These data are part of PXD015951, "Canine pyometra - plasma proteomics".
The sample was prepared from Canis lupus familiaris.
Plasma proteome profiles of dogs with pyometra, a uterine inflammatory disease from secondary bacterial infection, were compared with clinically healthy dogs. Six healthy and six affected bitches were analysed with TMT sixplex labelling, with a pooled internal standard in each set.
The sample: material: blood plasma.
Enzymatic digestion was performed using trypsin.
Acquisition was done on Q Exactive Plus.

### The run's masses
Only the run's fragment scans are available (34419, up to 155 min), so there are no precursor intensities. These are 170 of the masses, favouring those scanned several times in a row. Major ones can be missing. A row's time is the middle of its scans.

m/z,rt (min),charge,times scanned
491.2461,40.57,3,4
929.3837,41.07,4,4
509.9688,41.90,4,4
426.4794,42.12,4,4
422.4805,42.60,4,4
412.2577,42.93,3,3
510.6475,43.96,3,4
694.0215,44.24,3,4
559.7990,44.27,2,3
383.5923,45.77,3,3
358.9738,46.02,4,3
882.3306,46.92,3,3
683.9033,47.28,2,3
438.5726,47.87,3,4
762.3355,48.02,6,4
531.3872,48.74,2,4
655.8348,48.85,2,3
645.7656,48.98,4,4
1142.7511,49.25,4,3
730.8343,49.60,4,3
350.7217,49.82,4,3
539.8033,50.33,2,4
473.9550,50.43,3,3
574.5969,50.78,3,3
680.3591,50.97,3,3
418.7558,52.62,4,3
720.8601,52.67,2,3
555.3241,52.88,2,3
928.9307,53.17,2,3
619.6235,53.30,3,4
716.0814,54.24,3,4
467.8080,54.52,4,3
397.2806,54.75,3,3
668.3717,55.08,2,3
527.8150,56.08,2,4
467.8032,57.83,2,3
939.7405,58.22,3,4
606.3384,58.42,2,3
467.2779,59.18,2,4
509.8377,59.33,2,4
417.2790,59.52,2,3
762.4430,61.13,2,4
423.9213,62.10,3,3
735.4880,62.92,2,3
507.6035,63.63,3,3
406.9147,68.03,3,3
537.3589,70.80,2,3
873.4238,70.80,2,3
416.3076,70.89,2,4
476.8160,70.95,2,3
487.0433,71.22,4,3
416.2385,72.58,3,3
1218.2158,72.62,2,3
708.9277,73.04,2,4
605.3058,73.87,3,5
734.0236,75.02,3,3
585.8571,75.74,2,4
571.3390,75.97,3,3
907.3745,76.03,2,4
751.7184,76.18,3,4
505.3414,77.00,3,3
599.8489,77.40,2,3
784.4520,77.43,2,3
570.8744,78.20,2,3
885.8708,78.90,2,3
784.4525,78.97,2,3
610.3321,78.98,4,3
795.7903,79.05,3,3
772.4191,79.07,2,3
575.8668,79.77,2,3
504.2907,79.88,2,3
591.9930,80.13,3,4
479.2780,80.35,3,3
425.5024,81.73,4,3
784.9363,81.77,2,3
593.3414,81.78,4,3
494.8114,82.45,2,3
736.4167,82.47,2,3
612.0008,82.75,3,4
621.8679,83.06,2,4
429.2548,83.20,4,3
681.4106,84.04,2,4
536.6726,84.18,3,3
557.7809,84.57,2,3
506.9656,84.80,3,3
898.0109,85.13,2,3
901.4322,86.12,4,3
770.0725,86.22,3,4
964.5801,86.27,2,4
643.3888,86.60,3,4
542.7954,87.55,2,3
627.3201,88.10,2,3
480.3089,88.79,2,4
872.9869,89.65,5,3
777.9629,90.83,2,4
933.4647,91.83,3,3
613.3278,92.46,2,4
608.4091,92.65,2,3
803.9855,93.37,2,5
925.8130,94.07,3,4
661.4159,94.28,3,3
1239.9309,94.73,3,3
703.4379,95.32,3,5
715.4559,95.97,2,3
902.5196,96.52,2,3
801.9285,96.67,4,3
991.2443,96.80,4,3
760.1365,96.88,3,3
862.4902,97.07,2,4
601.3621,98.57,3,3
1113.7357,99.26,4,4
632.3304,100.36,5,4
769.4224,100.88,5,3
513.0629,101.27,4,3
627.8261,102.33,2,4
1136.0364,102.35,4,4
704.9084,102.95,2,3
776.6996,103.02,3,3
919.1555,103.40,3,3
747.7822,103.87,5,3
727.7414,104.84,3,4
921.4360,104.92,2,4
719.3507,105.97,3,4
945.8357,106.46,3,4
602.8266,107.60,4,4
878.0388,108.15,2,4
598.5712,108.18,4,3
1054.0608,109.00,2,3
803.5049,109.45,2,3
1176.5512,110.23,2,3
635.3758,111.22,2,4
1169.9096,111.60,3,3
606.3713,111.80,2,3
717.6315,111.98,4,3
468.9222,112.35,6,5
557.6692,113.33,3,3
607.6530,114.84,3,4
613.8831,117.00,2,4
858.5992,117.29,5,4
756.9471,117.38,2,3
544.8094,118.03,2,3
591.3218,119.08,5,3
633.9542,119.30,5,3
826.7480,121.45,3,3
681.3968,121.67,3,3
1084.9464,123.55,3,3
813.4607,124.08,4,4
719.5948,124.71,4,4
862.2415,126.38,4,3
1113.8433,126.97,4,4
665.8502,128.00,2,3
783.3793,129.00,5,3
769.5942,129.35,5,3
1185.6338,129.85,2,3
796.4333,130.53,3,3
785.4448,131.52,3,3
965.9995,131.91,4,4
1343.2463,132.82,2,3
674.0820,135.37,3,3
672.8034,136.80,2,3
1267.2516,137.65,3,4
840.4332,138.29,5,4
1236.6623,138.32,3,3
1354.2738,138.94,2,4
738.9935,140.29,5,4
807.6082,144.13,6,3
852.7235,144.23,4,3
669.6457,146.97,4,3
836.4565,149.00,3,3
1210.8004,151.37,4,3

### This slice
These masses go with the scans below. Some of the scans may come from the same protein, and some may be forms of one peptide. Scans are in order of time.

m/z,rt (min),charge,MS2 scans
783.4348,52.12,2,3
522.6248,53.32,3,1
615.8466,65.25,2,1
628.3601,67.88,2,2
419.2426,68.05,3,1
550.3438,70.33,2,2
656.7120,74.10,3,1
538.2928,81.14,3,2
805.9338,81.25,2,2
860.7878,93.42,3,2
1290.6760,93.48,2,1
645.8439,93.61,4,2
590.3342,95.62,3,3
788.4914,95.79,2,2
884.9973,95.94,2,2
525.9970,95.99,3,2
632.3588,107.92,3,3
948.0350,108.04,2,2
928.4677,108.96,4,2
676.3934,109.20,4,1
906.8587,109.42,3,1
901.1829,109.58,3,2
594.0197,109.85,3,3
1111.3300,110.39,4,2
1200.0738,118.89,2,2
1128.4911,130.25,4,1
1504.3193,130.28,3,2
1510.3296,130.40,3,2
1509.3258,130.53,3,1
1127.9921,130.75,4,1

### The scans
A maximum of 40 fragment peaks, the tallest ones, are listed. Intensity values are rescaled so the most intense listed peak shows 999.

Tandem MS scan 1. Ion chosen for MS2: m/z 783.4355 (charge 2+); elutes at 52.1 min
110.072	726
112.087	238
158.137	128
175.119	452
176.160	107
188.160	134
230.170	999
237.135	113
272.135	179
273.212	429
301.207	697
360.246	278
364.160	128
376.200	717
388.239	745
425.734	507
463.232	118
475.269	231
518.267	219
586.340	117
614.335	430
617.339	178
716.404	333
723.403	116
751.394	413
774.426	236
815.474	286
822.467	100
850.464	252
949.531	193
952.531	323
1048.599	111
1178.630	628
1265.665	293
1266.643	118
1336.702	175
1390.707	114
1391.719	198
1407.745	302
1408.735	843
Matches:
1. [TMT6plex]-ASPEHVVVTQNR, 99%
Protein: Inter-alpha-trypsin inhibitor heavy chain 4 (ITIH4, A0A8C0M760)
Assignments:
| m/z | ion |
|---|---|
| 230.170 | intact tag |
| 388.239 | b2 |
| 110.072 | imm(H) |
| 301.207 | b1 |
| 1178.630 | y10 |
| 425.734 | b6++ |
| 175.119 | y1 |
| 614.335 | b4 |
| 273.212 | a1 |
| 751.394 | b5 |
| 716.404 | y6 |
| 952.531 | y8 |
| 1265.665 | y11 |
| 815.474 | y7 |
| 360.246 | a2 |
| 850.464 | b6 |
| 112.087 | imm(R-NH3) |
| 774.426 | prec-H2O++ |
| 475.269 | b7++ |
| 518.267 | y4 |
| 949.531 | b7 |
| 272.135 | y2-NH3 |
| 617.339 | y5 |
| 364.160 | int PEH |
| 463.232 | int PEHV |
| 586.340 | a4 |
| 723.403 | a5 |
| 237.135 | int HV |
| 1048.599 | b8 |
| 822.467 | a6 |

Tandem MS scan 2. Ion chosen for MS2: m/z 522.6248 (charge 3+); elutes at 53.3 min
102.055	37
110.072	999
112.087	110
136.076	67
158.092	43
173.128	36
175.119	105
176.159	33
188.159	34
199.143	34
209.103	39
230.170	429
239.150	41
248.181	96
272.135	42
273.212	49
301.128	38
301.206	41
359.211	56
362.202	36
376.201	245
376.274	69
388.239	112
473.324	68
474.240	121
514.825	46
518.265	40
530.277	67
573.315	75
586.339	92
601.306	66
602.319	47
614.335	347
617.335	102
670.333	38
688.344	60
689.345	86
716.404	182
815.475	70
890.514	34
Same neutral mass as scan 1, in a different charge state. Recurring here: that scan's b1, b2, b4, y1, y4, y5, y6 and y7.
Matches:
1. [TMT6plex]-ASPEHVVVTQNR, 99%
Protein: Inter-alpha-trypsin inhibitor heavy chain 4 (ITIH4, A0A8C0M760)
Assignments:
| m/z | ion |
|---|---|
| 110.072 | imm(H) |
| 230.170 | intact tag |
| 614.335 | b4 |
| 376.201 | b5++ |
| 716.404 | y6 |
| 388.239 | b2 |
| 112.087 | imm(R-NH3) |
| 175.119 | y1 |
| 617.335 | y5 |
| 586.339 | a4 |
| 815.475 | y7 |
| 273.212 | a1 |
| 158.092 | y1-NH3 |
| 272.135 | y2-NH3 |
| 301.206 | b1 |
| 518.265 | y4 |
| 102.055 | imm(E) |
| 199.143 | int VV |

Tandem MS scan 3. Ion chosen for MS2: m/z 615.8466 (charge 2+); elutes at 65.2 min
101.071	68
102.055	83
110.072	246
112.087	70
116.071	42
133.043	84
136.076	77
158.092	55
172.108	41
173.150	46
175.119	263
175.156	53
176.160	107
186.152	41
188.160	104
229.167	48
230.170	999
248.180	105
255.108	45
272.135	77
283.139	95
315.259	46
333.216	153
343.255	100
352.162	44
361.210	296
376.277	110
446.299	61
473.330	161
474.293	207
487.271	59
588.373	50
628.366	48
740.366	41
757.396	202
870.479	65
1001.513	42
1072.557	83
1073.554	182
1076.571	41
Matches:
1. [TMT6plex]-MLPGQSVNR, 99%
Protein: Inter-alpha-trypsin inhibitor heavy chain 4 (ITIH4, A0A8C0M760)
Assignments:
| m/z | ion |
|---|---|
| 230.170 | intact tag |
| 361.210 | b1 |
| 175.119 | y1 |
| 474.293 | b2 |
| 757.396 | y7 |
| 333.216 | a1 |
| 283.139 | int PGQ |
| 272.135 | y2-NH3 |
| 112.087 | imm(R-NH3) |
| 101.071 | imm(Q) |
| 870.479 | y8 |
| 446.299 | a2 |
| 158.092 | y1-NH3 |
| 628.366 | b4 |
| 740.366 | y7-NH3 |

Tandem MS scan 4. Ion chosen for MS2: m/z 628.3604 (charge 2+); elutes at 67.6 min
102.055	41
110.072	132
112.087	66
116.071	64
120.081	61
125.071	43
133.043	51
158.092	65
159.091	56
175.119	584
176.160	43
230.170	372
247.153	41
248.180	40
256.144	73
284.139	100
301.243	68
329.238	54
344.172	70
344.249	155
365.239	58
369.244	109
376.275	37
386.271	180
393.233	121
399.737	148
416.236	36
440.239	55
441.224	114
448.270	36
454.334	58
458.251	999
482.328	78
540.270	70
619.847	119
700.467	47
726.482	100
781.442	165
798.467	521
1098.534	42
Matches:
1. [TMT6plex]-RIPSDPWR, 95%
Protein: Inter-alpha-trypsin inhibitor heavy chain 4 (ITIH4, A0A8C0M760)
Assignments:
| m/z | ion |
|---|---|
| 458.251 | y3 |
| 175.119 | y1 |
| 798.467 | b5 |
| 230.170 | intact tag |
| 386.271 | b1 |
| 781.442 | b5-NH3 |
| 399.737 | b5++ |
| 619.847 | prec-NH3++ |
| 441.224 | y3-NH3 |
| 284.139 | int PW |
| 482.328 | b2-NH3 |
| 256.144 | int PW-CO |
| 344.172 | y2-NH3 |
| 112.087 | imm(R-NH3) |
| 158.092 | y1-NH3 |
| 159.091 | imm(W) |
| 440.239 | y3-H2O |

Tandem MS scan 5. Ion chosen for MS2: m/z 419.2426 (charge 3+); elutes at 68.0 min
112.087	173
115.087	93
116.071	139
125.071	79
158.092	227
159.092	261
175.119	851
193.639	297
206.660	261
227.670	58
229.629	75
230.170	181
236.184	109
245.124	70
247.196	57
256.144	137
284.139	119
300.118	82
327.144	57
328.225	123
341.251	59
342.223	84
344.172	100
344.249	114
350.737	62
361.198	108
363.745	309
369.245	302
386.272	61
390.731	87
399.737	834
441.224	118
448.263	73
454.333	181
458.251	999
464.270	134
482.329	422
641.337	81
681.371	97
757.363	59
Same neutral mass as scan 4, at another charge and at about the same time. The peaks in common include that scan's b1, b5++, y1 and y3.
Matches:
1. [TMT6plex]-RIPSDPWR, 99%
Protein: Inter-alpha-trypsin inhibitor heavy chain 4 (ITIH4, A0A8C0M760)
Assignments:
| m/z | ion |
|---|---|
| 458.251 | y3 |
| 175.119 | y1 |
| 399.737 | b5++ |
| 482.329 | b2-NH3 |
| 193.639 | b1++ |
| 159.092 | imm(W) |
| 158.092 | y1-NH3 |
| 230.170 | intact tag |
| 112.087 | imm(R-NH3) |
| 256.144 | int PW-CO |
| 284.139 | int PW |
| 441.224 | y3-NH3 |
| 361.198 | y2 |
| 344.172 | y2-NH3 |
| 390.731 | b5-H2O++ |
| 342.223 | b4++ |
| 300.118 | int PSD |
| 229.629 | y3++ |
| 448.263 | b6++ |
| 386.272 | b1 |
| 757.363 | y6 |

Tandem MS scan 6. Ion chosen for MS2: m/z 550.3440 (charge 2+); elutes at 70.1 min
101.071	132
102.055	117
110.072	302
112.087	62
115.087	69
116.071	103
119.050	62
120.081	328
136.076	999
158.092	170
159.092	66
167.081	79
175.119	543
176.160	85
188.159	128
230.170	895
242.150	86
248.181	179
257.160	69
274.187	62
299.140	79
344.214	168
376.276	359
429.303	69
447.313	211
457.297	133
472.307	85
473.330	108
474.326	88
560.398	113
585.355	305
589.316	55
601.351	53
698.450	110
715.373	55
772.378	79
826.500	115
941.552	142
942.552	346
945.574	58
Matches:
1. [TMT6plex]-NLQLQVR, 99%
Protein: Inter-alpha-trypsin inhibitor heavy chain 4 (ITIH4, A0A8C0M760)
Assignments:
| m/z | ion |
|---|---|
| 230.170 | intact tag |
| 175.119 | y1 |
| 585.355 | b3 |
| 158.092 | y1-NH3 |
| 344.214 | b1 |
| 457.297 | b2 |
| 101.071 | imm(Q) |
| 826.500 | b5 |
| 429.303 | a2 |
| 257.160 | y2-NH3 |
| 112.087 | imm(R-NH3) |
| 274.187 | y2 |

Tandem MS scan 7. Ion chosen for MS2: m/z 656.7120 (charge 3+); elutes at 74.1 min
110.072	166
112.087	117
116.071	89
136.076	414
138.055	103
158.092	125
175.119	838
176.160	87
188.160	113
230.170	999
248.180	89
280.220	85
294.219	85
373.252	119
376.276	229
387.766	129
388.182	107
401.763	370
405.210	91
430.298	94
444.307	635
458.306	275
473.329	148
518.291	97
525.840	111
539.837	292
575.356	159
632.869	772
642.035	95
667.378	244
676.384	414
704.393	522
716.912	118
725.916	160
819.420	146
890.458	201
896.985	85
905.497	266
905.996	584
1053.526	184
Matches:
1. [TMT6plex]-K[TMT6plex]TGGIYADSVLTER, 99%
Protein: Inter-alpha-trypsin inhibitor heavy chain 4 (ITIH4, A0A8C0M760)
Assignments:
| m/z | ion |
|---|---|
| 230.170 | intact tag |
| 175.119 | y1 |
| 632.869 | b8++ |
| 704.393 | y6 |
| 676.384 | b9++ |
| 136.076 | imm(Y) |
| 401.763 | b4++ |
| 539.837 | b6++ |
| 458.306 | b5++ |
| 667.378 | b9-H2O++ |
| 890.458 | y8 |
| 1053.526 | y9 |
| 725.916 | b10++ |
| 575.356 | b7++ |
| 819.420 | y7 |
| 158.092 | y1-NH3 |
| 373.252 | b3++ |
| 716.912 | b10-H2O++ |
| 112.087 | imm(R-NH3) |
| 388.182 | y3-NH3 |
| 518.291 | y4 |
| 405.210 | y3 |
| 294.219 | b1++ |

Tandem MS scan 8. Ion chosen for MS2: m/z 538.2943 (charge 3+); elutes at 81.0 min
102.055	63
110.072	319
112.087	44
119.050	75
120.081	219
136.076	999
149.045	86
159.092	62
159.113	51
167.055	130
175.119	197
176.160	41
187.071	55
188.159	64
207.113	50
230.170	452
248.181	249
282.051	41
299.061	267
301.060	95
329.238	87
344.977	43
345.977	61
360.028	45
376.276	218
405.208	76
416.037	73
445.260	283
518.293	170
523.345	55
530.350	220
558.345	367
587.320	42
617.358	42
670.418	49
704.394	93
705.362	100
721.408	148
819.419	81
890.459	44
Matches:
1. [TMT6plex]-TGGIYADSVLTER with an M+2 precursor, 99%
Protein: Inter-alpha-trypsin inhibitor heavy chain 4 (ITIH4, A0A8C0M760)
Assignments:
| m/z | ion |
|---|---|
| 136.076 | imm(Y) |
| 230.170 | intact tag |
| 558.345 | b4 |
| 445.260 | b3 |
| 530.350 | a4 |
| 175.119 | y1 |
| 518.293 | y4 |
| 721.408 | b5 |
| 704.394 | y6 |
| 819.419 | y7 |
| 405.208 | y3 |
| 102.055 | imm(E) |
| 187.071 | int AD |
| 112.087 | imm(R-NH3) |
| 890.459 | y8 |
| 617.358 | y5 |

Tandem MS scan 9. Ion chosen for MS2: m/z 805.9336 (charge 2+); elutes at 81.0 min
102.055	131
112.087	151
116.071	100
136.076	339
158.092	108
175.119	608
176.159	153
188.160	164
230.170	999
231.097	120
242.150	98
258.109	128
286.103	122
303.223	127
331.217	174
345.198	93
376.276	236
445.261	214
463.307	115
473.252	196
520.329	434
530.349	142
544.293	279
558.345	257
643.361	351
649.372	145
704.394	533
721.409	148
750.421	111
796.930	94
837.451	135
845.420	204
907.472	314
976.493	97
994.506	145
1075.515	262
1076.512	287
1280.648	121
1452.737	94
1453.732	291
Matches:
1. [TMT6plex]-TGGIYADSVLTER, 99%
Protein: Inter-alpha-trypsin inhibitor heavy chain 4 (ITIH4, A0A8C0M760)
Assignments:
| m/z | ion |
|---|---|
| 230.170 | intact tag |
| 175.119 | y1 |
| 704.394 | y6 |
| 136.076 | imm(Y) |
| 907.472 | b7 |
| 558.345 | b4 |
| 445.261 | b3 |
| 331.217 | b1 |
| 112.087 | imm(R-NH3) |
| 721.409 | b5 |
| 994.506 | b8 |
| 530.349 | a4 |
| 102.055 | imm(E) |
| 303.223 | a1 |
| 1280.648 | y12 |
| 158.092 | y1-NH3 |
| 976.493 | b8-H2O |
| 796.930 | prec-H2O++ |

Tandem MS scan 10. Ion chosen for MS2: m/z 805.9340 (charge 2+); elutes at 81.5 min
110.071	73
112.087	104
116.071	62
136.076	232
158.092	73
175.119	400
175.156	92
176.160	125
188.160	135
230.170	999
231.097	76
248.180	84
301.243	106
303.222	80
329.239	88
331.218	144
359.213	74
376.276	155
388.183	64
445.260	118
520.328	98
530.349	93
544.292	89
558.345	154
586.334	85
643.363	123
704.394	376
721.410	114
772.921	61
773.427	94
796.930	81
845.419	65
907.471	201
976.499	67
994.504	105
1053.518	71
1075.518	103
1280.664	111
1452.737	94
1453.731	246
Same precursor as scan 9. Recurring here: that scan's b1, b3, b4, b5, b7, b8, y1 and y6.
Matches:
1. [TMT6plex]-TGGIYADSVLTER, 99%
Protein: Inter-alpha-trypsin inhibitor heavy chain 4 (ITIH4, A0A8C0M760)
Assignments:
| m/z | ion |
|---|---|
| 230.170 | intact tag |
| 175.119 | y1 |
| 704.394 | y6 |
| 136.076 | imm(Y) |
| 907.471 | b7 |
| 558.345 | b4 |
| 331.218 | b1 |
| 445.260 | b3 |
| 721.410 | b5 |
| 994.504 | b8 |
| 112.087 | imm(R-NH3) |
| 530.349 | a4 |
| 796.930 | prec-H2O++ |
| 303.222 | a1 |
| 231.097 | int TE |
| 158.092 | y1-NH3 |
| 1053.518 | y9 |
| 976.499 | b8-H2O |
| 388.183 | y3-NH3 |

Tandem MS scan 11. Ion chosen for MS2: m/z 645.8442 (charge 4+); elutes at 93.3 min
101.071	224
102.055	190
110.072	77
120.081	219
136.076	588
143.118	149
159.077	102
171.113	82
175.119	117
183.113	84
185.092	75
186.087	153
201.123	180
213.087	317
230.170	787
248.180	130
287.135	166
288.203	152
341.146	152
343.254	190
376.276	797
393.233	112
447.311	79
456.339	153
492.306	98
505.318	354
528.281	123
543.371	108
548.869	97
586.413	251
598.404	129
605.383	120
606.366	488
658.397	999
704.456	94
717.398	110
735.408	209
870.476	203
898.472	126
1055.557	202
Matches:
1. [TMT6plex]-LLSDPDQGIEVTGQYETEK[TMT6plex], 99%
Protein: Inter-alpha-trypsin inhibitor heavy chain 4 (ITIH4, A0A8C0M760)
Assignments:
| m/z | ion |
|---|---|
| 658.397 | b4 |
| 376.276 | y1 |
| 230.170 | intact tag |
| 136.076 | imm(Y) |
| 606.366 | y3 |
| 505.318 | y2 |
| 213.087 | int DP |
| 101.071 | imm(Q) |
| 735.408 | y4 |
| 870.476 | b6 |
| 1055.557 | b8 |
| 343.254 | b1 |
| 102.055 | imm(E) |
| 201.123 | int LS |
| 287.135 | int TGQ |
| 456.339 | b2 |
| 186.087 | int QG |
| 341.146 | int PDQ |
| 143.118 | int GI-CO |
| 898.472 | y5 |
| 717.398 | y4-H2O |
| 543.371 | b3 |
| 159.077 | int TG |
| 183.113 | int LS-H2O |
| 171.113 | int GI |
| 185.092 | int DP-CO |

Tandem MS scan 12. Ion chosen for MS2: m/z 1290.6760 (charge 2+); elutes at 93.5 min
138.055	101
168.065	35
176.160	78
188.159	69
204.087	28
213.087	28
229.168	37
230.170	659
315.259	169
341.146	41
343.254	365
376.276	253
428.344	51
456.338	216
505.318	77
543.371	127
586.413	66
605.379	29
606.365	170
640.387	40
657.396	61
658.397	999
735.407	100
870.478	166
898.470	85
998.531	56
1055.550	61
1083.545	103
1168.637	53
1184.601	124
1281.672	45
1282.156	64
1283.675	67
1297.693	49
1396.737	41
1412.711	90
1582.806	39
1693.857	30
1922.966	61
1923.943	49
Same neutral mass as scan 11, in a different charge state and at about the same time. Shared peaks include scan 11's b4, b6, b8, y1, y2, y3, y4 and y5.
Matches:
1. [TMT6plex]-LLSDPDQGIEVTGQYETEK[TMT6plex], 99%
Protein: Inter-alpha-trypsin inhibitor heavy chain 4 (ITIH4, A0A8C0M760)
Assignments:
| m/z | ion |
|---|---|
| 658.397 | b4 |
| 230.170 | intact tag |
| 343.254 | b1 |
| 376.276 | y1 |
| 456.338 | b2 |
| 606.365 | y3 |
| 315.259 | a1 |
| 870.478 | b6 |
| 543.371 | b3 |
| 1184.601 | y8 |
| 1083.545 | y7 |
| 735.407 | y4 |
| 1412.711 | y10 |
| 898.470 | y5 |
| 505.318 | y2 |
| 1283.675 | y9 |
| 1282.156 | prec-NH3++ |
| 1055.550 | b8 |
| 1922.966 | y15 |
| 998.531 | b7 |
| 1168.637 | b9 |
| 428.344 | a2 |
| 1297.693 | b10 |
| 1281.672 | prec-H2O++ |
| 341.146 | int PDQ |
| 1396.737 | b11 |
| 640.387 | b4-H2O |
| 1582.806 | y12 |
| 1693.857 | y13-NH3 |
| 213.087 | int DP |

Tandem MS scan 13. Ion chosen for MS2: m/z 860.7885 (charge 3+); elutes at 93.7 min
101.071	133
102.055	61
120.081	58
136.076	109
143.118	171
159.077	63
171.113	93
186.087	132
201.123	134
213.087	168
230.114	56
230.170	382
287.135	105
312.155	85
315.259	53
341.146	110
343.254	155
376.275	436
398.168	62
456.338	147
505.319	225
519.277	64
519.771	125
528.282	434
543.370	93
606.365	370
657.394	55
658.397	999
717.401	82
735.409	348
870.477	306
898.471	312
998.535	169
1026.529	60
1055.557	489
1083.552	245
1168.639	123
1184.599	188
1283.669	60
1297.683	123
Same neutral mass as scan 11, in a different charge state and at about the same time. Shared peaks include that scan's b4, b6, b8, y1, y2, y3, y4 and y5.
Matches:
1. [TMT6plex]-LLSDPDQGIEVTGQYETEK[TMT6plex], 99%
Protein: Inter-alpha-trypsin inhibitor heavy chain 4 (ITIH4, A0A8C0M760)
Assignments:
| m/z | ion |
|---|---|
| 658.397 | b4 |
| 1055.557 | b8 |
| 376.275 | y1 |
| 230.170 | intact tag |
| 606.365 | y3 |
| 735.409 | y4 |
| 898.471 | y5 |
| 870.477 | b6 |
| 1083.552 | y7 |
| 505.319 | y2 |
| 1184.599 | y8 |
| 143.118 | int GI-CO |
| 998.535 | b7 |
| 213.087 | int DP |
| 343.254 | b1 |
| 456.338 | b2 |
| 201.123 | int LS |
| 101.071 | imm(Q) |
| 186.087 | int QG |
| 1168.639 | b9 |
| 1297.683 | b10 |
| 341.146 | int PDQ |
| 136.076 | imm(Y) |
| 287.135 | int TGQ |
| 171.113 | int GI |
| 543.370 | b3 |
| 717.401 | y4-H2O |
| 159.077 | int TG |
| 398.168 | int PDQG |
| 102.055 | imm(E) |
| 1026.529 | y6 |
| 1283.669 | y9 |
| 315.259 | a1 |

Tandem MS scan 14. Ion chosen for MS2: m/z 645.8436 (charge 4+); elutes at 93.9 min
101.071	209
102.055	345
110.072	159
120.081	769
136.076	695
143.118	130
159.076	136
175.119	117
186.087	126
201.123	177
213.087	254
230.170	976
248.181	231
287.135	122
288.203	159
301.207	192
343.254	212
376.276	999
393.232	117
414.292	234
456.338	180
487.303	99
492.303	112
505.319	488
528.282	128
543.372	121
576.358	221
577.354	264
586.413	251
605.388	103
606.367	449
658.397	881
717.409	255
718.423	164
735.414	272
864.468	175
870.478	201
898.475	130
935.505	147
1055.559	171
The same neutral mass as scan 13, at another charge and at about the same time. The peaks in common include that scan's b4, b6, b8, y1, y2, y3, y4 and y5.
Matches:
1. [TMT6plex]-LLSDPDQGIEVTGQYETEK[TMT6plex], 99%
Protein: Inter-alpha-trypsin inhibitor heavy chain 4 (ITIH4, A0A8C0M760)
Assignments:
| m/z | ion |
|---|---|
| 376.276 | y1 |
| 230.170 | intact tag |
| 658.397 | b4 |
| 136.076 | imm(Y) |
| 505.319 | y2 |
| 606.367 | y3 |
| 102.055 | imm(E) |
| 735.414 | y4 |
| 213.087 | int DP |
| 343.254 | b1 |
| 101.071 | imm(Q) |
| 870.478 | b6 |
| 456.338 | b2 |
| 201.123 | int LS |
| 1055.559 | b8 |
| 159.076 | int TG |
| 898.475 | y5 |
| 186.087 | int QG |
| 287.135 | int TGQ |
| 543.372 | b3 |
| 487.303 | y2-H2O |

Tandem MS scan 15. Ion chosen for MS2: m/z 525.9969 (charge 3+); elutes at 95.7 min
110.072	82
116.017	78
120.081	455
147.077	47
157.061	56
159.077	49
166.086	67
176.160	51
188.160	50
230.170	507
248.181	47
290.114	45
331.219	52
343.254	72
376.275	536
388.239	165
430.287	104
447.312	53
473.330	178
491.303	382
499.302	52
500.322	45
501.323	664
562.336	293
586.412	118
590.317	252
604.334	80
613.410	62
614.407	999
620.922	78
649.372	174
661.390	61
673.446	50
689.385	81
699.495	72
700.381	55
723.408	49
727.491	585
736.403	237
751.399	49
Matches:
1. [TMT6plex]-TGLLLLSSADK[TMT6plex], 99%
Protein: Inter-alpha-trypsin inhibitor heavy chain 4 (ITIH4, A0A8C0M760)
Assignments:
| m/z | ion |
|---|---|
| 614.407 | b4 |
| 501.323 | b3 |
| 727.491 | b5 |
| 376.275 | y1 |
| 230.170 | intact tag |
| 491.303 | y2 |
| 562.336 | y3 |
| 736.403 | y5 |
| 473.330 | a3 |
| 649.372 | y4 |
| 388.239 | b2 |
| 586.412 | a4 |
| 699.495 | a5 |
| 331.219 | b1 |
| 159.077 | int SA |

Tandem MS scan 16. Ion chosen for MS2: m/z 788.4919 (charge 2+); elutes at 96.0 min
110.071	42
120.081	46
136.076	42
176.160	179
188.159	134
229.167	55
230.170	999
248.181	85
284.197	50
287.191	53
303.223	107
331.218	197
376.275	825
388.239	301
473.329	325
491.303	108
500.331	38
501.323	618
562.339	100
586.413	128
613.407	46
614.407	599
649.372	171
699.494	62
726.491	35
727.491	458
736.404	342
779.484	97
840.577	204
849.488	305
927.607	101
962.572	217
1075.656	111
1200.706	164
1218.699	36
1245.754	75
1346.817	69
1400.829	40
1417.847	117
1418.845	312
The same neutral mass as scan 15, in a different charge state and at about the same time. The peaks in common include scan 15's b3, b4, b5, y1, y2, y3, y4 and y5.
Matches:
1. [TMT6plex]-TGLLLLSSADK[TMT6plex], 99%
Protein: Inter-alpha-trypsin inhibitor heavy chain 4 (ITIH4, A0A8C0M760)
Assignments:
| m/z | ion |
|---|---|
| 230.170 | intact tag |
| 376.275 | y1 |
| 501.323 | b3 |
| 614.407 | b4 |
| 727.491 | b5 |
| 736.404 | y5 |
| 473.329 | a3 |
| 849.488 | y6 |
| 388.239 | b2 |
| 962.572 | y7 |
| 840.577 | b6 |
| 331.218 | b1 |
| 649.372 | y4 |
| 1200.706 | b10 |
| 586.413 | a4 |
| 1075.656 | y8 |
| 491.303 | y2 |
| 303.223 | a1 |
| 927.607 | b7 |
| 562.339 | y3 |
| 779.484 | prec-H2O++ |
| 1245.754 | y10 |
| 699.494 | a5 |
| 284.197 | int GLL |

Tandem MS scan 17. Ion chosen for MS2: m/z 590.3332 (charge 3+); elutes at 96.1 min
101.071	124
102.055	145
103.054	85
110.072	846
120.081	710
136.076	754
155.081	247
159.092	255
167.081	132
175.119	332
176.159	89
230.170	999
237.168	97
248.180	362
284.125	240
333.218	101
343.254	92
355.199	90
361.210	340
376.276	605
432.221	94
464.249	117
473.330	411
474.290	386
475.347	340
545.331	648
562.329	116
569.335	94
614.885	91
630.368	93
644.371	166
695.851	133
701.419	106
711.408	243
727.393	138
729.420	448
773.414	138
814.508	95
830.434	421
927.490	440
Matches:
1. [TMT6plex]-MLAPSIPGEVLQER, 99%
Protein: Inter-alpha-trypsin inhibitor heavy chain 4 (ITIH4, A0A8C0M760)
Assignments:
| m/z | ion |
|---|---|
| 230.170 | intact tag |
| 545.331 | b3 |
| 729.420 | b5 |
| 927.490 | y8 |
| 830.434 | y7 |
| 474.290 | b2 |
| 361.210 | b1 |
| 175.119 | y1 |
| 711.408 | b5-H2O |
| 284.125 | int PGE |
| 644.371 | y5 |
| 102.055 | imm(E) |
| 773.414 | y6 |
| 101.071 | imm(Q) |
| 464.249 | y8++ |
| 701.419 | a5 |
| 333.218 | a1 |
| 432.221 | y3 |
| 355.199 | int SIPG |

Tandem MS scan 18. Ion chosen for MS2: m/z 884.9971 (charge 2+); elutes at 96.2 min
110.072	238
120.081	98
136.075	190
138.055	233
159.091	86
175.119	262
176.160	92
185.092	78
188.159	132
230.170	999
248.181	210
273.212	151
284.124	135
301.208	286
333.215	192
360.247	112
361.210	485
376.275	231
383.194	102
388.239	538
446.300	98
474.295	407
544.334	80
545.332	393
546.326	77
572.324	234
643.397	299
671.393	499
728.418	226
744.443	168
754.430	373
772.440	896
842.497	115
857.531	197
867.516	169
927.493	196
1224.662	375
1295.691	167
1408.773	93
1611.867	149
The same neutral mass as scan 17, at another charge and at about the same time. Shared peaks include scan 17's b1, b2, b3, y1 and y8.
Matches:
1. [TMT6plex]-MLAPSIPGEVLQER, 90%
Protein: Inter-alpha-trypsin inhibitor heavy chain 4 (ITIH4, A0A8C0M760)
Assignments:
| m/z | ion |
|---|---|
| 230.170 | intact tag |
| 361.210 | b1 |
| 474.295 | b2 |
| 545.332 | b3 |
| 175.119 | y1 |
| 927.493 | y8 |
| 333.215 | a1 |
| 1295.691 | y12 |
| 284.124 | int PGE |
| 842.497 | b6 |
| 383.194 | int PGEV |
| 446.300 | a2 |
| 1408.773 | y13 |

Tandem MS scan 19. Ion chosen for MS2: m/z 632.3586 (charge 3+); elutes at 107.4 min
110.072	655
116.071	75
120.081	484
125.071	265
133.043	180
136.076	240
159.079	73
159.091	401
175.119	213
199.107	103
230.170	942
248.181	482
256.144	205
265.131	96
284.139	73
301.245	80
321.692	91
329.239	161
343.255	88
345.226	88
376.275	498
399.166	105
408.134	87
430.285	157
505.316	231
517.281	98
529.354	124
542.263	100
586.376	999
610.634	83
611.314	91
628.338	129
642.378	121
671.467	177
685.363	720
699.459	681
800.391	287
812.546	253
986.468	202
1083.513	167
Matches:
1. [TMT6plex]-VTVGLLPWDGPGEGLR, 99%
Protein: Inter-alpha-trypsin inhibitor heavy chain 4 (ITIH4, A0A8C0M760)
Assignments:
| m/z | ion |
|---|---|
| 586.376 | b4 |
| 230.170 | intact tag |
| 685.363 | y7 |
| 699.459 | b5 |
| 159.091 | imm(W) |
| 800.391 | y8 |
| 812.546 | b6 |
| 175.119 | y1 |
| 256.144 | int PW-CO |
| 986.468 | y9 |
| 671.467 | a5 |
| 1083.513 | y10 |
| 329.239 | b1 |
| 430.285 | b2 |
| 628.338 | y6 |
| 529.354 | b3 |
| 399.166 | int PWD |
| 542.263 | y10++ |
| 611.314 | y6-NH3 |
| 345.226 | y3 |
| 301.245 | a1 |
| 284.139 | int PW |

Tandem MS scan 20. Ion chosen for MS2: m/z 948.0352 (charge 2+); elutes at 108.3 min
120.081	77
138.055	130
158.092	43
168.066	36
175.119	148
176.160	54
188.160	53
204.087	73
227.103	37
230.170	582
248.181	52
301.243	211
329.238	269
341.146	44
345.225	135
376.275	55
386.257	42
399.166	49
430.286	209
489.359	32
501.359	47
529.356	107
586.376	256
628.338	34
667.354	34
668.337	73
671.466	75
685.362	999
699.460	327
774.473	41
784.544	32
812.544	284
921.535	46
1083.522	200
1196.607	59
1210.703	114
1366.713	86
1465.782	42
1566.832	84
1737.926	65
Same neutral mass as scan 19, at another charge. Shared peaks include scan 19's b4, b5, b6, y1, y3, y6, y7 and y10.
Matches:
1. [TMT6plex]-VTVGLLPWDGPGEGLR, 99%
Protein: Inter-alpha-trypsin inhibitor heavy chain 4 (ITIH4, A0A8C0M760)
Assignments:
| m/z | ion |
|---|---|
| 685.362 | y7 |
| 230.170 | intact tag |
| 699.460 | b5 |
| 812.544 | b6 |
| 329.238 | b1 |
| 586.376 | b4 |
| 301.243 | a1 |
| 430.286 | b2 |
| 1083.522 | y10 |
| 175.119 | y1 |
| 345.225 | y3 |
| 1210.703 | b9 |
| 529.356 | b3 |
| 1366.713 | y13 |
| 1566.832 | y15 |
| 671.466 | a5 |
| 668.337 | y7-NH3 |
| 1196.607 | y11 |
| 399.166 | int PWD |
| 501.359 | a3 |
| 341.146 | int GPGE |
| 158.092 | y1-NH3 |
| 1465.782 | y14 |
| 628.338 | y6 |
| 667.354 | y7-H2O |
| 784.544 | a6 |

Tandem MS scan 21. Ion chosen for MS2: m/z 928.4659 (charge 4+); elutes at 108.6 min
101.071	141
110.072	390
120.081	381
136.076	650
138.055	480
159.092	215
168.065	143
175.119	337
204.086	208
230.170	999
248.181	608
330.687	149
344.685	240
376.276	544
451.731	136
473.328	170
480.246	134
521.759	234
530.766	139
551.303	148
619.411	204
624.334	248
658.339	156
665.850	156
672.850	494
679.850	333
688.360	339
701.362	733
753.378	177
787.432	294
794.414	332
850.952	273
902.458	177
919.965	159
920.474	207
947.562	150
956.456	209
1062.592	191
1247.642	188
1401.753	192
Matches:
1. [TMT6plex]-FSSHVN[Deamidated]GTLGQFYQDVLWGPPTEADDSK[TMT6plex]R, 99%
Protein: Inter-alpha-trypsin inhibitor heavy chain 4 (ITIH4, A0A8C0M760)
Assignments:
| m/z | ion |
|---|---|
| 230.170 | intact tag |
| 701.362 | y11++ |
| 136.076 | imm(Y) |
| 672.850 | y10++ |
| 110.072 | imm(H) |
| 120.081 | imm(F) |
| 688.360 | b4 |
| 175.119 | y1 |
| 679.850 | b11++ |
| 787.432 | b5 |
| 850.952 | y13++ |
| 624.334 | y9++ |
| 344.685 | b4++ |
| 521.759 | b8-H2O++ |
| 159.092 | imm(W) |
| 956.456 | b15++ |
| 619.411 | y3 |
| 1247.642 | y9 |
| 902.458 | b6 |
| 753.378 | b12++ |
| 551.303 | b3 |
| 101.071 | imm(Q) |
| 530.766 | b8++ |
| 451.731 | b6++ |
| 480.246 | b7++ |

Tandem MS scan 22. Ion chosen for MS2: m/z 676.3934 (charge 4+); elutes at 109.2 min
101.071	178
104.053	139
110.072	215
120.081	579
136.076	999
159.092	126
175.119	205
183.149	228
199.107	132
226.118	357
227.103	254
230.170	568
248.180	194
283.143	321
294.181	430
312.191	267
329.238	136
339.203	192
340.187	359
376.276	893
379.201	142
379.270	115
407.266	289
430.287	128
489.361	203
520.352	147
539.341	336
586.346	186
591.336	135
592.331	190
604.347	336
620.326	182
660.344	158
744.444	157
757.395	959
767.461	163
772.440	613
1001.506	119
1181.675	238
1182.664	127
Matches:
1. [TMT6plex]-VTSSPAPIQAPPVILMLPGQSVNR with an M+1 precursor, 90%
Protein: Inter-alpha-trypsin inhibitor heavy chain 4 (ITIH4, A0A8C0M760)
Assignments:
| m/z | ion |
|---|---|
| 757.395 | y7 |
| 772.440 | b6 |
| 230.170 | intact tag |
| 294.181 | int PPV |
| 604.347 | b4 |
| 407.266 | int PPVI |
| 1181.675 | b10 |
| 175.119 | y1 |
| 339.203 | int PIQ |
| 101.071 | imm(Q) |
| 660.344 | y6 |
| 744.444 | a6 |
| 520.352 | int PPVIL |
| 379.201 | y7++ |
| 104.053 | imm(M) |
| 329.238 | b1 |
| 430.287 | b2 |

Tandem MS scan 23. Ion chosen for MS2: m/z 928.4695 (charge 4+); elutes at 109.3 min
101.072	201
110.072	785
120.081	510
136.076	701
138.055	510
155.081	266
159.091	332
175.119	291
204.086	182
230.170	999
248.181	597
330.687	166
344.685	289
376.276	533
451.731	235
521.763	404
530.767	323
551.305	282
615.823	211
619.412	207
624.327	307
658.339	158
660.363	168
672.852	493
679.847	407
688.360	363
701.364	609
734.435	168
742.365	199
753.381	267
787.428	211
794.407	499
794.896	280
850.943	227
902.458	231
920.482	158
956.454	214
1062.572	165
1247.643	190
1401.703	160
Same precursor as scan 21. Shared peaks include scan 21's b15++, y1, y3, y9, y9++, y10++, y11++ and y13++.
Matches:
1. [TMT6plex]-FSSHVN[Deamidated]GTLGQFYQDVLWGPPTEADDSK[TMT6plex]R, 99%
Protein: Inter-alpha-trypsin inhibitor heavy chain 4 (ITIH4, A0A8C0M760)
Assignments:
| m/z | ion |
|---|---|
| 230.170 | intact tag |
| 110.072 | imm(H) |
| 136.076 | imm(Y) |
| 701.364 | y11++ |
| 120.081 | imm(F) |
| 794.407 | y12++ |
| 672.852 | y10++ |
| 679.847 | b11++ |
| 521.763 | b8-H2O++ |
| 688.360 | b4 |
| 159.091 | imm(W) |
| 530.767 | b8++ |
| 624.327 | y9++ |
| 175.119 | y1 |
| 344.685 | b4++ |
| 551.305 | b3 |
| 753.381 | b12++ |
| 155.081 | int GP |
| 451.731 | b6++ |
| 902.458 | b6 |
| 850.943 | y13++ |
| 956.454 | b15++ |
| 787.428 | b5 |
| 615.823 | b10++ |
| 619.412 | y3 |
| 101.072 | imm(Q) |
| 1247.643 | y9 |
| 660.363 | a4 |
| 734.435 | y4 |
| 1401.703 | y11 |

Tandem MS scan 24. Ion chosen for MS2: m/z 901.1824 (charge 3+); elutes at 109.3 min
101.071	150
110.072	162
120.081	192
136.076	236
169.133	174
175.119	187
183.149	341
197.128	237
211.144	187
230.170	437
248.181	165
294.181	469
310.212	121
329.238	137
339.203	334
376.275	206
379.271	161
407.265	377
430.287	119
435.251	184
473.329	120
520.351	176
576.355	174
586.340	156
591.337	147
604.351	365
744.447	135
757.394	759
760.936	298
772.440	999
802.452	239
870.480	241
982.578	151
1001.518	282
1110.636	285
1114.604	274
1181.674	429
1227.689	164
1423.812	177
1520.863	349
Against scan 3, this peptide measures about 1470.85 Da heavier. The peaks in common include scan 3's y1, y7 and y8.
Matches:
1. [TMT6plex]-VTSSPAPIQAPPVILMLPGQSVNR, 99%
Protein: Inter-alpha-trypsin inhibitor heavy chain 4 (ITIH4, A0A8C0M760)
Assignments:
| m/z | ion |
|---|---|
| 772.440 | b6 |
| 757.394 | y7 |
| 294.181 | int PPV |
| 230.170 | intact tag |
| 1181.674 | b10 |
| 407.265 | int PPVI |
| 604.351 | b4 |
| 1520.863 | y14 |
| 183.149 | int PI-CO |
| 339.203 | int PIQ |
| 760.936 | y14++ |
| 1110.636 | b9 |
| 1001.518 | y9 |
| 1114.604 | y10 |
| 870.480 | y8 |
| 197.128 | int PV |
| 211.144 | int PI |
| 175.119 | y1 |
| 1423.812 | y13 |
| 520.351 | int PPVIL |
| 169.133 | int PV-CO |
| 576.355 | a4 |
| 1227.689 | y11 |
| 586.340 | b4-H2O |
| 982.578 | b8 |
| 101.071 | imm(Q) |
| 329.238 | b1 |
| 744.447 | a6 |
| 310.212 | int PVI |
| 430.287 | b2 |

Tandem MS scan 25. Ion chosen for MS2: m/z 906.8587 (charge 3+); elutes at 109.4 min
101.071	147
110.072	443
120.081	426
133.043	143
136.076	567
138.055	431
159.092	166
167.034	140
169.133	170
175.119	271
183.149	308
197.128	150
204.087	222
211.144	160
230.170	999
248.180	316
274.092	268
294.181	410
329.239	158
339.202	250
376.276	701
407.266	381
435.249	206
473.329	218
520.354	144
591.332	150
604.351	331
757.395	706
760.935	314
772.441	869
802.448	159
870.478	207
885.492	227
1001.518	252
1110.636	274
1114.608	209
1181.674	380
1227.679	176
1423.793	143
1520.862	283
Matches:
1. [TMT6plex]-VTSSPAPIQAP[Oxidation]PVILMLPGQSVNR with an M+1 precursor, 65%
2. [TMT6plex]-VTSSPAPIQAPP[Oxidation]VILMLPGQSVNR with an M+1 precursor, 25%
These differ only in where the modification sits.
Protein: Inter-alpha-trypsin inhibitor heavy chain 4 (ITIH4, A0A8C0M760)
Assignments for the leading candidate:
| m/z | ion |
|---|---|
| 230.170 | intact tag |
| 772.441 | b6 |
| 757.395 | y7 |
| 1181.674 | b10 |
| 604.351 | b4 |
| 1110.636 | b9 |
| 175.119 | y1 |
| 1001.518 | y9 |
| 339.202 | int PIQ |
| 1114.608 | y10 |
| 870.478 | y8 |
| 1227.679 | y11 |
| 329.239 | b1 |
| 101.071 | imm(Q) |

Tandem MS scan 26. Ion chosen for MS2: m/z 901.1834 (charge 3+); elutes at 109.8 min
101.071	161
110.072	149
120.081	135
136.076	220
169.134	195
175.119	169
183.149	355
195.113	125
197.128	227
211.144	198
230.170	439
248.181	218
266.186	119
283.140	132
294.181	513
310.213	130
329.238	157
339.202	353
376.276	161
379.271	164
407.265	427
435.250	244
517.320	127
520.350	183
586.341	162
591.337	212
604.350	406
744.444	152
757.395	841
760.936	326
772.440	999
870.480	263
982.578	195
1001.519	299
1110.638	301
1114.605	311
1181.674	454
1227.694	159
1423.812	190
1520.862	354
Same precursor as scan 24. Shared peaks include that scan's y7, y8, y9, y10, y11, y13, y14 and y14++.
Matches:
1. [TMT6plex]-VTSSPAPIQAPPVILMLPGQSVNR, 99%
Protein: Inter-alpha-trypsin inhibitor heavy chain 4 (ITIH4, A0A8C0M760)
Assignments:
| m/z | ion |
|---|---|
| 772.440 | b6 |
| 757.395 | y7 |
| 294.181 | int PPV |
| 1181.674 | b10 |
| 230.170 | intact tag |
| 407.265 | int PPVI |
| 604.350 | b4 |
| 183.149 | int PI-CO |
| 1520.862 | y14 |
| 339.202 | int PIQ |
| 760.936 | y14++ |
| 1114.605 | y10 |
| 1110.638 | b9 |
| 1001.519 | y9 |
| 870.480 | y8 |
| 197.128 | int PV |
| 211.144 | int PI |
| 169.134 | int PV-CO |
| 982.578 | b8 |
| 1423.812 | y13 |
| 520.350 | int PPVIL |
| 175.119 | y1 |
| 586.341 | b4-H2O |
| 101.071 | imm(Q) |
| 1227.694 | y11 |
| 329.238 | b1 |
| 744.444 | a6 |
| 283.140 | int PGQ |
| 310.213 | int PVI |
| 517.320 | b3 |
| 195.113 | int PP |

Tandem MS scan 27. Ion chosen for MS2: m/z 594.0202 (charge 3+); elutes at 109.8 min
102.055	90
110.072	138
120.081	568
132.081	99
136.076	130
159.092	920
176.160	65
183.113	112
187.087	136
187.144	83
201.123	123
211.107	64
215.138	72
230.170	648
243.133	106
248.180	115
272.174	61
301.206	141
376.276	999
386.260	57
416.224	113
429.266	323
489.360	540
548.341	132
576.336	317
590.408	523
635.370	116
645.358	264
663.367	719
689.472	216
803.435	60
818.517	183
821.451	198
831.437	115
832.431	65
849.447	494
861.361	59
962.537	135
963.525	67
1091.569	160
Matches:
1. [TMT6plex]-AQFSWIEVTLK[TMT6plex], 99%
Protein: Inter-alpha-trypsin inhibitor heavy chain 4 (ITIH4, A0A8C0M760)
Assignments:
| m/z | ion |
|---|---|
| 376.276 | y1 |
| 159.092 | imm(W) |
| 663.367 | b4 |
| 230.170 | intact tag |
| 120.081 | imm(F) |
| 489.360 | y2 |
| 590.408 | y3 |
| 849.447 | b5 |
| 429.266 | b2 |
| 576.336 | b3 |
| 645.358 | b4-H2O |
| 689.472 | y4 |
| 821.451 | a5 |
| 818.517 | y5 |
| 1091.569 | b7 |
| 301.206 | b1 |
| 962.537 | b6 |
| 548.341 | a3 |
| 201.123 | int VT |
| 635.370 | a4 |
| 831.437 | b5-H2O |
| 183.113 | int VT-H2O |
| 243.133 | int IE |
| 102.055 | imm(E) |
| 187.144 | int TL-CO |
| 215.138 | int TL |

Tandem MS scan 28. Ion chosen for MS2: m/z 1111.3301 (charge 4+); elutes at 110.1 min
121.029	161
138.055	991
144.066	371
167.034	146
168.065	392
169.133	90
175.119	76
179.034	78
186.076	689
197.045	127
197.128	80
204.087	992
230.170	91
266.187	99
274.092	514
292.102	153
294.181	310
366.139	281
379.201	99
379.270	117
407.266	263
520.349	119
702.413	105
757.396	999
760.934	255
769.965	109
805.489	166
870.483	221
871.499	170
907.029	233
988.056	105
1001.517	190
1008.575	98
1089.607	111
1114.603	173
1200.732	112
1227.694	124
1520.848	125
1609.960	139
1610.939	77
Matches: no peptide assigned

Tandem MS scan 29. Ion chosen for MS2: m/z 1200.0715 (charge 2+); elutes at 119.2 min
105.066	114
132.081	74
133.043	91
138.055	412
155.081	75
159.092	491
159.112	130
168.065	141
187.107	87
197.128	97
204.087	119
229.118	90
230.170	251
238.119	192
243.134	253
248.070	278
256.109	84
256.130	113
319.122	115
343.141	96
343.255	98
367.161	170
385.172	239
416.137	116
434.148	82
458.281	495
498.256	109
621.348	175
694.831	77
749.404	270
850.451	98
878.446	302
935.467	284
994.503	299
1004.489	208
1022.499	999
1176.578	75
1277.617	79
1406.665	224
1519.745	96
Matches:
1. [TMT6plex]-LDYQEGSPGTEISC[Carbamidomethyl]WSVEL, 99%
Protein: Inter-alpha-trypsin inhibitor heavy chain 4 (ITIH4, A0A8C0M760)
Assignments:
| m/z | ion |
|---|---|
| 1022.499 | b7 |
| 458.281 | b2 |
| 159.092 | imm(W) |
| 878.446 | b5 |
| 994.503 | a7 |
| 935.467 | b6 |
| 248.070 | int SC[Carbamidomethyl] |
| 749.404 | b4 |
| 243.134 | y2-H2O |
| 230.170 | intact tag |
| 385.172 | int PGTE |
| 1406.665 | b11 |
| 1004.489 | b7-H2O |
| 238.119 | int PGT-H2O |
| 621.348 | b3 |
| 159.112 | int SV-CO |
| 416.137 | int SC[Carbamidomethyl]W-H2O |
| 256.130 | int PGT |
| 498.256 | int PGTEI |
| 850.451 | a5 |
| 343.255 | b1 |
| 1519.745 | b12 |
| 133.043 | imm(C(cam)) |
| 229.118 | int VE |
| 187.107 | int SV |
| 434.148 | int SC[Carbamidomethyl]W |
| 1277.617 | b10 |
| 155.081 | int PG |
| 1176.578 | b9 |

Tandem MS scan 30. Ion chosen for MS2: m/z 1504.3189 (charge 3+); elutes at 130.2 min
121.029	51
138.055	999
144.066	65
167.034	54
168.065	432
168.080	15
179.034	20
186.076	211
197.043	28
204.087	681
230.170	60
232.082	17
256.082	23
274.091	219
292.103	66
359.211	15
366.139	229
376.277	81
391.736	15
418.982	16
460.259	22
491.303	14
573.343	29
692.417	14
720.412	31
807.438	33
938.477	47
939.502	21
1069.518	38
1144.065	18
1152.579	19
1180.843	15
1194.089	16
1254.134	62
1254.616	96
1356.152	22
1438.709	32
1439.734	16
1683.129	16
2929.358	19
Matches:
1. [TMT6plex]-ETLFSMMPGLN[Glycan:HexNAc4Hex5NeuAc2]MTMDK[TMT6plex] with an M+2 precursor, 90%
Protein: Inter-alpha-trypsin inhibitor heavy chain 4 (ITIH4, A0A8C0M760)
Assignments:
| m/z | ion |
|---|---|
| 138.055 | HexNAc fragment oxonium |
| 204.087 | HexNAc oxonium |
| 168.065 | HexNAc-2H2O oxonium |
| 366.139 | HexHexNAc oxonium |
| 274.091 | NeuAc-H2O oxonium |
| 186.076 | HexNAc-H2O oxonium |
| 376.277 | y1 |
| 292.103 | NeuAc oxonium |
| 144.066 | HexNAc fragment oxonium |
| 1254.134 | Y1++ |
| 230.170 | intact tag |
| 938.477 | b6 |
| 1069.518 | b7 |
| 807.438 | b5 |
| 720.412 | b4 |
| 573.343 | b3 |
| 460.259 | b2 |
| 1152.579 | Y0++ |
| 359.211 | b1 |
| 692.417 | a4 |
| 491.303 | y2 |

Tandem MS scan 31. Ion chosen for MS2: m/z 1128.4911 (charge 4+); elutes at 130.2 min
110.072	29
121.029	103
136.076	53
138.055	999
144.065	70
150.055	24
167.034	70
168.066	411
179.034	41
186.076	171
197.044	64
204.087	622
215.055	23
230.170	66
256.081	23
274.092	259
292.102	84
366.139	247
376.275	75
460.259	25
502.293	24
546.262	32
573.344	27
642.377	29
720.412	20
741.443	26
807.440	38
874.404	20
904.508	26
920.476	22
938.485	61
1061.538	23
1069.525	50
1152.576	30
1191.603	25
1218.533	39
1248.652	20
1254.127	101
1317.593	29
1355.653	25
Matches:
1. [TMT6plex]-ETLFSMMPGLN[Glycan:HexNAc4Hex5NeuAc2]MTMDK[TMT6plex] with an M+2 precursor, 90%
Protein: Inter-alpha-trypsin inhibitor heavy chain 4 (ITIH4, A0A8C0M760)
Assignments:
| m/z | ion |
|---|---|
| 138.055 | HexNAc fragment oxonium |
| 204.087 | HexNAc oxonium |
| 168.066 | HexNAc-2H2O oxonium |
| 274.092 | NeuAc-H2O oxonium |
| 366.139 | HexHexNAc oxonium |
| 186.076 | HexNAc-H2O oxonium |
| 1254.127 | Y1++ |
| 292.102 | NeuAc oxonium |
| 376.275 | y1 |
| 144.065 | HexNAc fragment oxonium |
| 230.170 | intact tag |
| 938.485 | b6 |
| 1069.525 | b7 |
| 807.440 | b5 |
| 1152.576 | Y0++ |
| 573.344 | b3 |
| 1355.653 | Y2++ |
| 460.259 | b2 |
| 920.476 | b6-H2O |
| 720.412 | b4 |

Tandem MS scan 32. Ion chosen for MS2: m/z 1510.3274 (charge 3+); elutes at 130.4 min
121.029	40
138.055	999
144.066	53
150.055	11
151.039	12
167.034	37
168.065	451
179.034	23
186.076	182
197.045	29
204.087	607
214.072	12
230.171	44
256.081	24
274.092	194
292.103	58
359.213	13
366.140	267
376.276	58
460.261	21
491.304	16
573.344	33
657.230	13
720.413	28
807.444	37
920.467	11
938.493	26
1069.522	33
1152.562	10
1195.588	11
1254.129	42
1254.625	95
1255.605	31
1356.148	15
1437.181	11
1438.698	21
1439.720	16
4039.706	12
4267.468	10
Matches: no confident match

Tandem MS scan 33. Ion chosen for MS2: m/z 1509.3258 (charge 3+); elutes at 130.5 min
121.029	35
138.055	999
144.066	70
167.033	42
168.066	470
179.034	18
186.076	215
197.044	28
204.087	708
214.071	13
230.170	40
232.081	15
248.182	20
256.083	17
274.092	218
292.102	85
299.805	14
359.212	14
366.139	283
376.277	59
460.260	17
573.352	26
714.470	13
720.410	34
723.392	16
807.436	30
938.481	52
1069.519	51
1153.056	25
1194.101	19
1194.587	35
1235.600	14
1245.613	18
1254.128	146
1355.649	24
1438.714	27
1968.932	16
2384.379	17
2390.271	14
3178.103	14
Matches:
1. [TMT6plex]-ETLFSMMPGLNMTMDK[TMT6plex] carrying about 2222 Da of N-glycan of unsettled composition, 90%
Protein: Inter-alpha-trypsin inhibitor heavy chain 4 (ITIH4, A0A8C0M760)
Assignments:
| m/z | ion |
|---|---|
| 138.055 | HexNAc fragment oxonium |
| 204.087 | HexNAc oxonium |
| 168.066 | HexNAc-2H2O oxonium |
| 366.139 | HexHexNAc oxonium |
| 274.092 | NeuAc-H2O oxonium |
| 186.076 | HexNAc-H2O oxonium |
| 1254.128 | Y1++ |
| 292.102 | NeuAc oxonium |
| 144.066 | HexNAc fragment oxonium |
| 376.277 | y1 |
| 938.481 | b6 |
| 1069.519 | b7 |
| 230.170 | intact tag |
| 720.410 | b4 |
| 807.436 | b5 |
| 573.352 | b3 |
| 1355.649 | Y2++ |
| 460.260 | b2 |
| 723.392 | y4 |
| 359.212 | b1 |

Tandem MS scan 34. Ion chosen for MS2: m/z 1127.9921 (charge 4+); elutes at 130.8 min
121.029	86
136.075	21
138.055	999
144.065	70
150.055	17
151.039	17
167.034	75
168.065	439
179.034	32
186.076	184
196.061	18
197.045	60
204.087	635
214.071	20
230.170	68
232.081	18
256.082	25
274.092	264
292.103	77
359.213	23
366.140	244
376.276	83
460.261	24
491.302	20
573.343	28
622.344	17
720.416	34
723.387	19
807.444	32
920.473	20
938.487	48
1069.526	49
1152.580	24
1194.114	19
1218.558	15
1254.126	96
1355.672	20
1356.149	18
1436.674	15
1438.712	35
Matches:
1. [TMT6plex]-ETLFSMMPGLN[Glycan:HexNAc4Hex5NeuAc2]MTMDK[TMT6plex], 90%
Protein: Inter-alpha-trypsin inhibitor heavy chain 4 (ITIH4, A0A8C0M760)
Assignments:
| m/z | ion |
|---|---|
| 138.055 | HexNAc fragment oxonium |
| 204.087 | HexNAc oxonium |
| 168.065 | HexNAc-2H2O oxonium |
| 274.092 | NeuAc-H2O oxonium |
| 366.140 | HexHexNAc oxonium |
| 186.076 | HexNAc-H2O oxonium |
| 1254.126 | Y1++ |
| 376.276 | y1 |
| 292.103 | NeuAc oxonium |
| 144.065 | HexNAc fragment oxonium |
| 230.170 | intact tag |
| 1069.526 | b7 |
| 938.487 | b6 |
| 720.416 | b4 |
| 807.444 | b5 |
| 573.343 | b3 |
| 460.261 | b2 |
| 1152.580 | Y0++ |
| 359.213 | b1 |
| 920.473 | b6-H2O |
| 1355.672 | Y2++ |
| 491.302 | y2 |
| 723.387 | y4 |
| 622.344 | y3 |
| 1436.674 | Y3++ |

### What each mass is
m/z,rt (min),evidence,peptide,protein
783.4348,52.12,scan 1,[TMT6plex]-ASPEHVVVTQNR,ITIH4
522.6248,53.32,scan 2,[TMT6plex]-ASPEHVVVTQNR,ITIH4
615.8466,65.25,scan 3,[TMT6plex]-MLPGQSVNR,ITIH4
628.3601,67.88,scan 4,[TMT6plex]-RIPSDPWR,ITIH4
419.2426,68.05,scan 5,[TMT6plex]-RIPSDPWR,ITIH4
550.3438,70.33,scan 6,[TMT6plex]-NLQLQVR,ITIH4
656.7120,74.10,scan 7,[TMT6plex]-K[TMT6plex]TGGIYADSVLTER,ITIH4
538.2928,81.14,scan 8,[TMT6plex]-TGGIYADSVLTER with an M+2 precursor,ITIH4
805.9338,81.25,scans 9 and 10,[TMT6plex]-TGGIYADSVLTER,ITIH4
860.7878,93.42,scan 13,[TMT6plex]-LLSDPDQGIEVTGQYETEK[TMT6plex],ITIH4
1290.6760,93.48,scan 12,[TMT6plex]-LLSDPDQGIEVTGQYETEK[TMT6plex],ITIH4
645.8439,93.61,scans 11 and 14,[TMT6plex]-LLSDPDQGIEVTGQYETEK[TMT6plex],ITIH4
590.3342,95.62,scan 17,[TMT6plex]-MLAPSIPGEVLQER,ITIH4
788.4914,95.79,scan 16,[TMT6plex]-TGLLLLSSADK[TMT6plex],ITIH4
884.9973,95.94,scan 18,[TMT6plex]-MLAPSIPGEVLQER,ITIH4
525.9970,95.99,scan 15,[TMT6plex]-TGLLLLSSADK[TMT6plex],ITIH4
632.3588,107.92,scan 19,[TMT6plex]-VTVGLLPWDGPGEGLR,ITIH4
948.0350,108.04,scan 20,[TMT6plex]-VTVGLLPWDGPGEGLR,ITIH4
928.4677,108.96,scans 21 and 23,[TMT6plex]-FSSHVN[Deamidated]GTLGQFYQDVLWGPPTEADDSK[TMT6plex]R,ITIH4
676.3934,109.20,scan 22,[TMT6plex]-VTSSPAPIQAPPVILMLPGQSVNR with an M+1 precursor,ITIH4
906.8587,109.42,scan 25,[TMT6plex]-VTSSPAPIQAP[Oxidation]PVILMLPGQSVNR with an M+1 precursor (site uncertain),ITIH4
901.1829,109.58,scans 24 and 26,[TMT6plex]-VTSSPAPIQAPPVILMLPGQSVNR,ITIH4
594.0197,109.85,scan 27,[TMT6plex]-AQFSWIEVTLK[TMT6plex],ITIH4
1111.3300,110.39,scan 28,not assigned,-
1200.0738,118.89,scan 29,[TMT6plex]-LDYQEGSPGTEISC[Carbamidomethyl]WSVEL,ITIH4
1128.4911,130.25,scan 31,[TMT6plex]-ETLFSMMPGLN[Glycan:HexNAc4Hex5NeuAc2]MTMDK[TMT6plex] with an M+2 precursor,ITIH4
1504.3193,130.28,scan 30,[TMT6plex]-ETLFSMMPGLN[Glycan:HexNAc4Hex5NeuAc2]MTMDK[TMT6plex] with an M+2 precursor,ITIH4
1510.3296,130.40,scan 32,not assigned,-
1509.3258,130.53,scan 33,"[TMT6plex]-ETLFSMMPGLNMTMDK[TMT6plex], glycosylated (about 2222 Da of glycan, composition uncertain)",ITIH4
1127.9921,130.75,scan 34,[TMT6plex]-ETLFSMMPGLN[Glycan:HexNAc4Hex5NeuAc2]MTMDK[TMT6plex],ITIH4

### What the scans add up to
- Scans 1, 2, 3, 4, 5, 6, 7, 8, 9, 10, 11, 12, 13, 14, 15, 16, 17, 18, 19, 20, 21, 22, 23, 24, 25, 26, 27, 29, 30, 31, 33 and 34: 15 peptides of Inter-alpha-trypsin inhibitor heavy chain 4 (ITIH4, A0A8C0M760). These scans cover residues 706-719, 731-738, 762-775, 778-801, 815-863, 872-914, 923-951 and 968-986 of its 986 residues.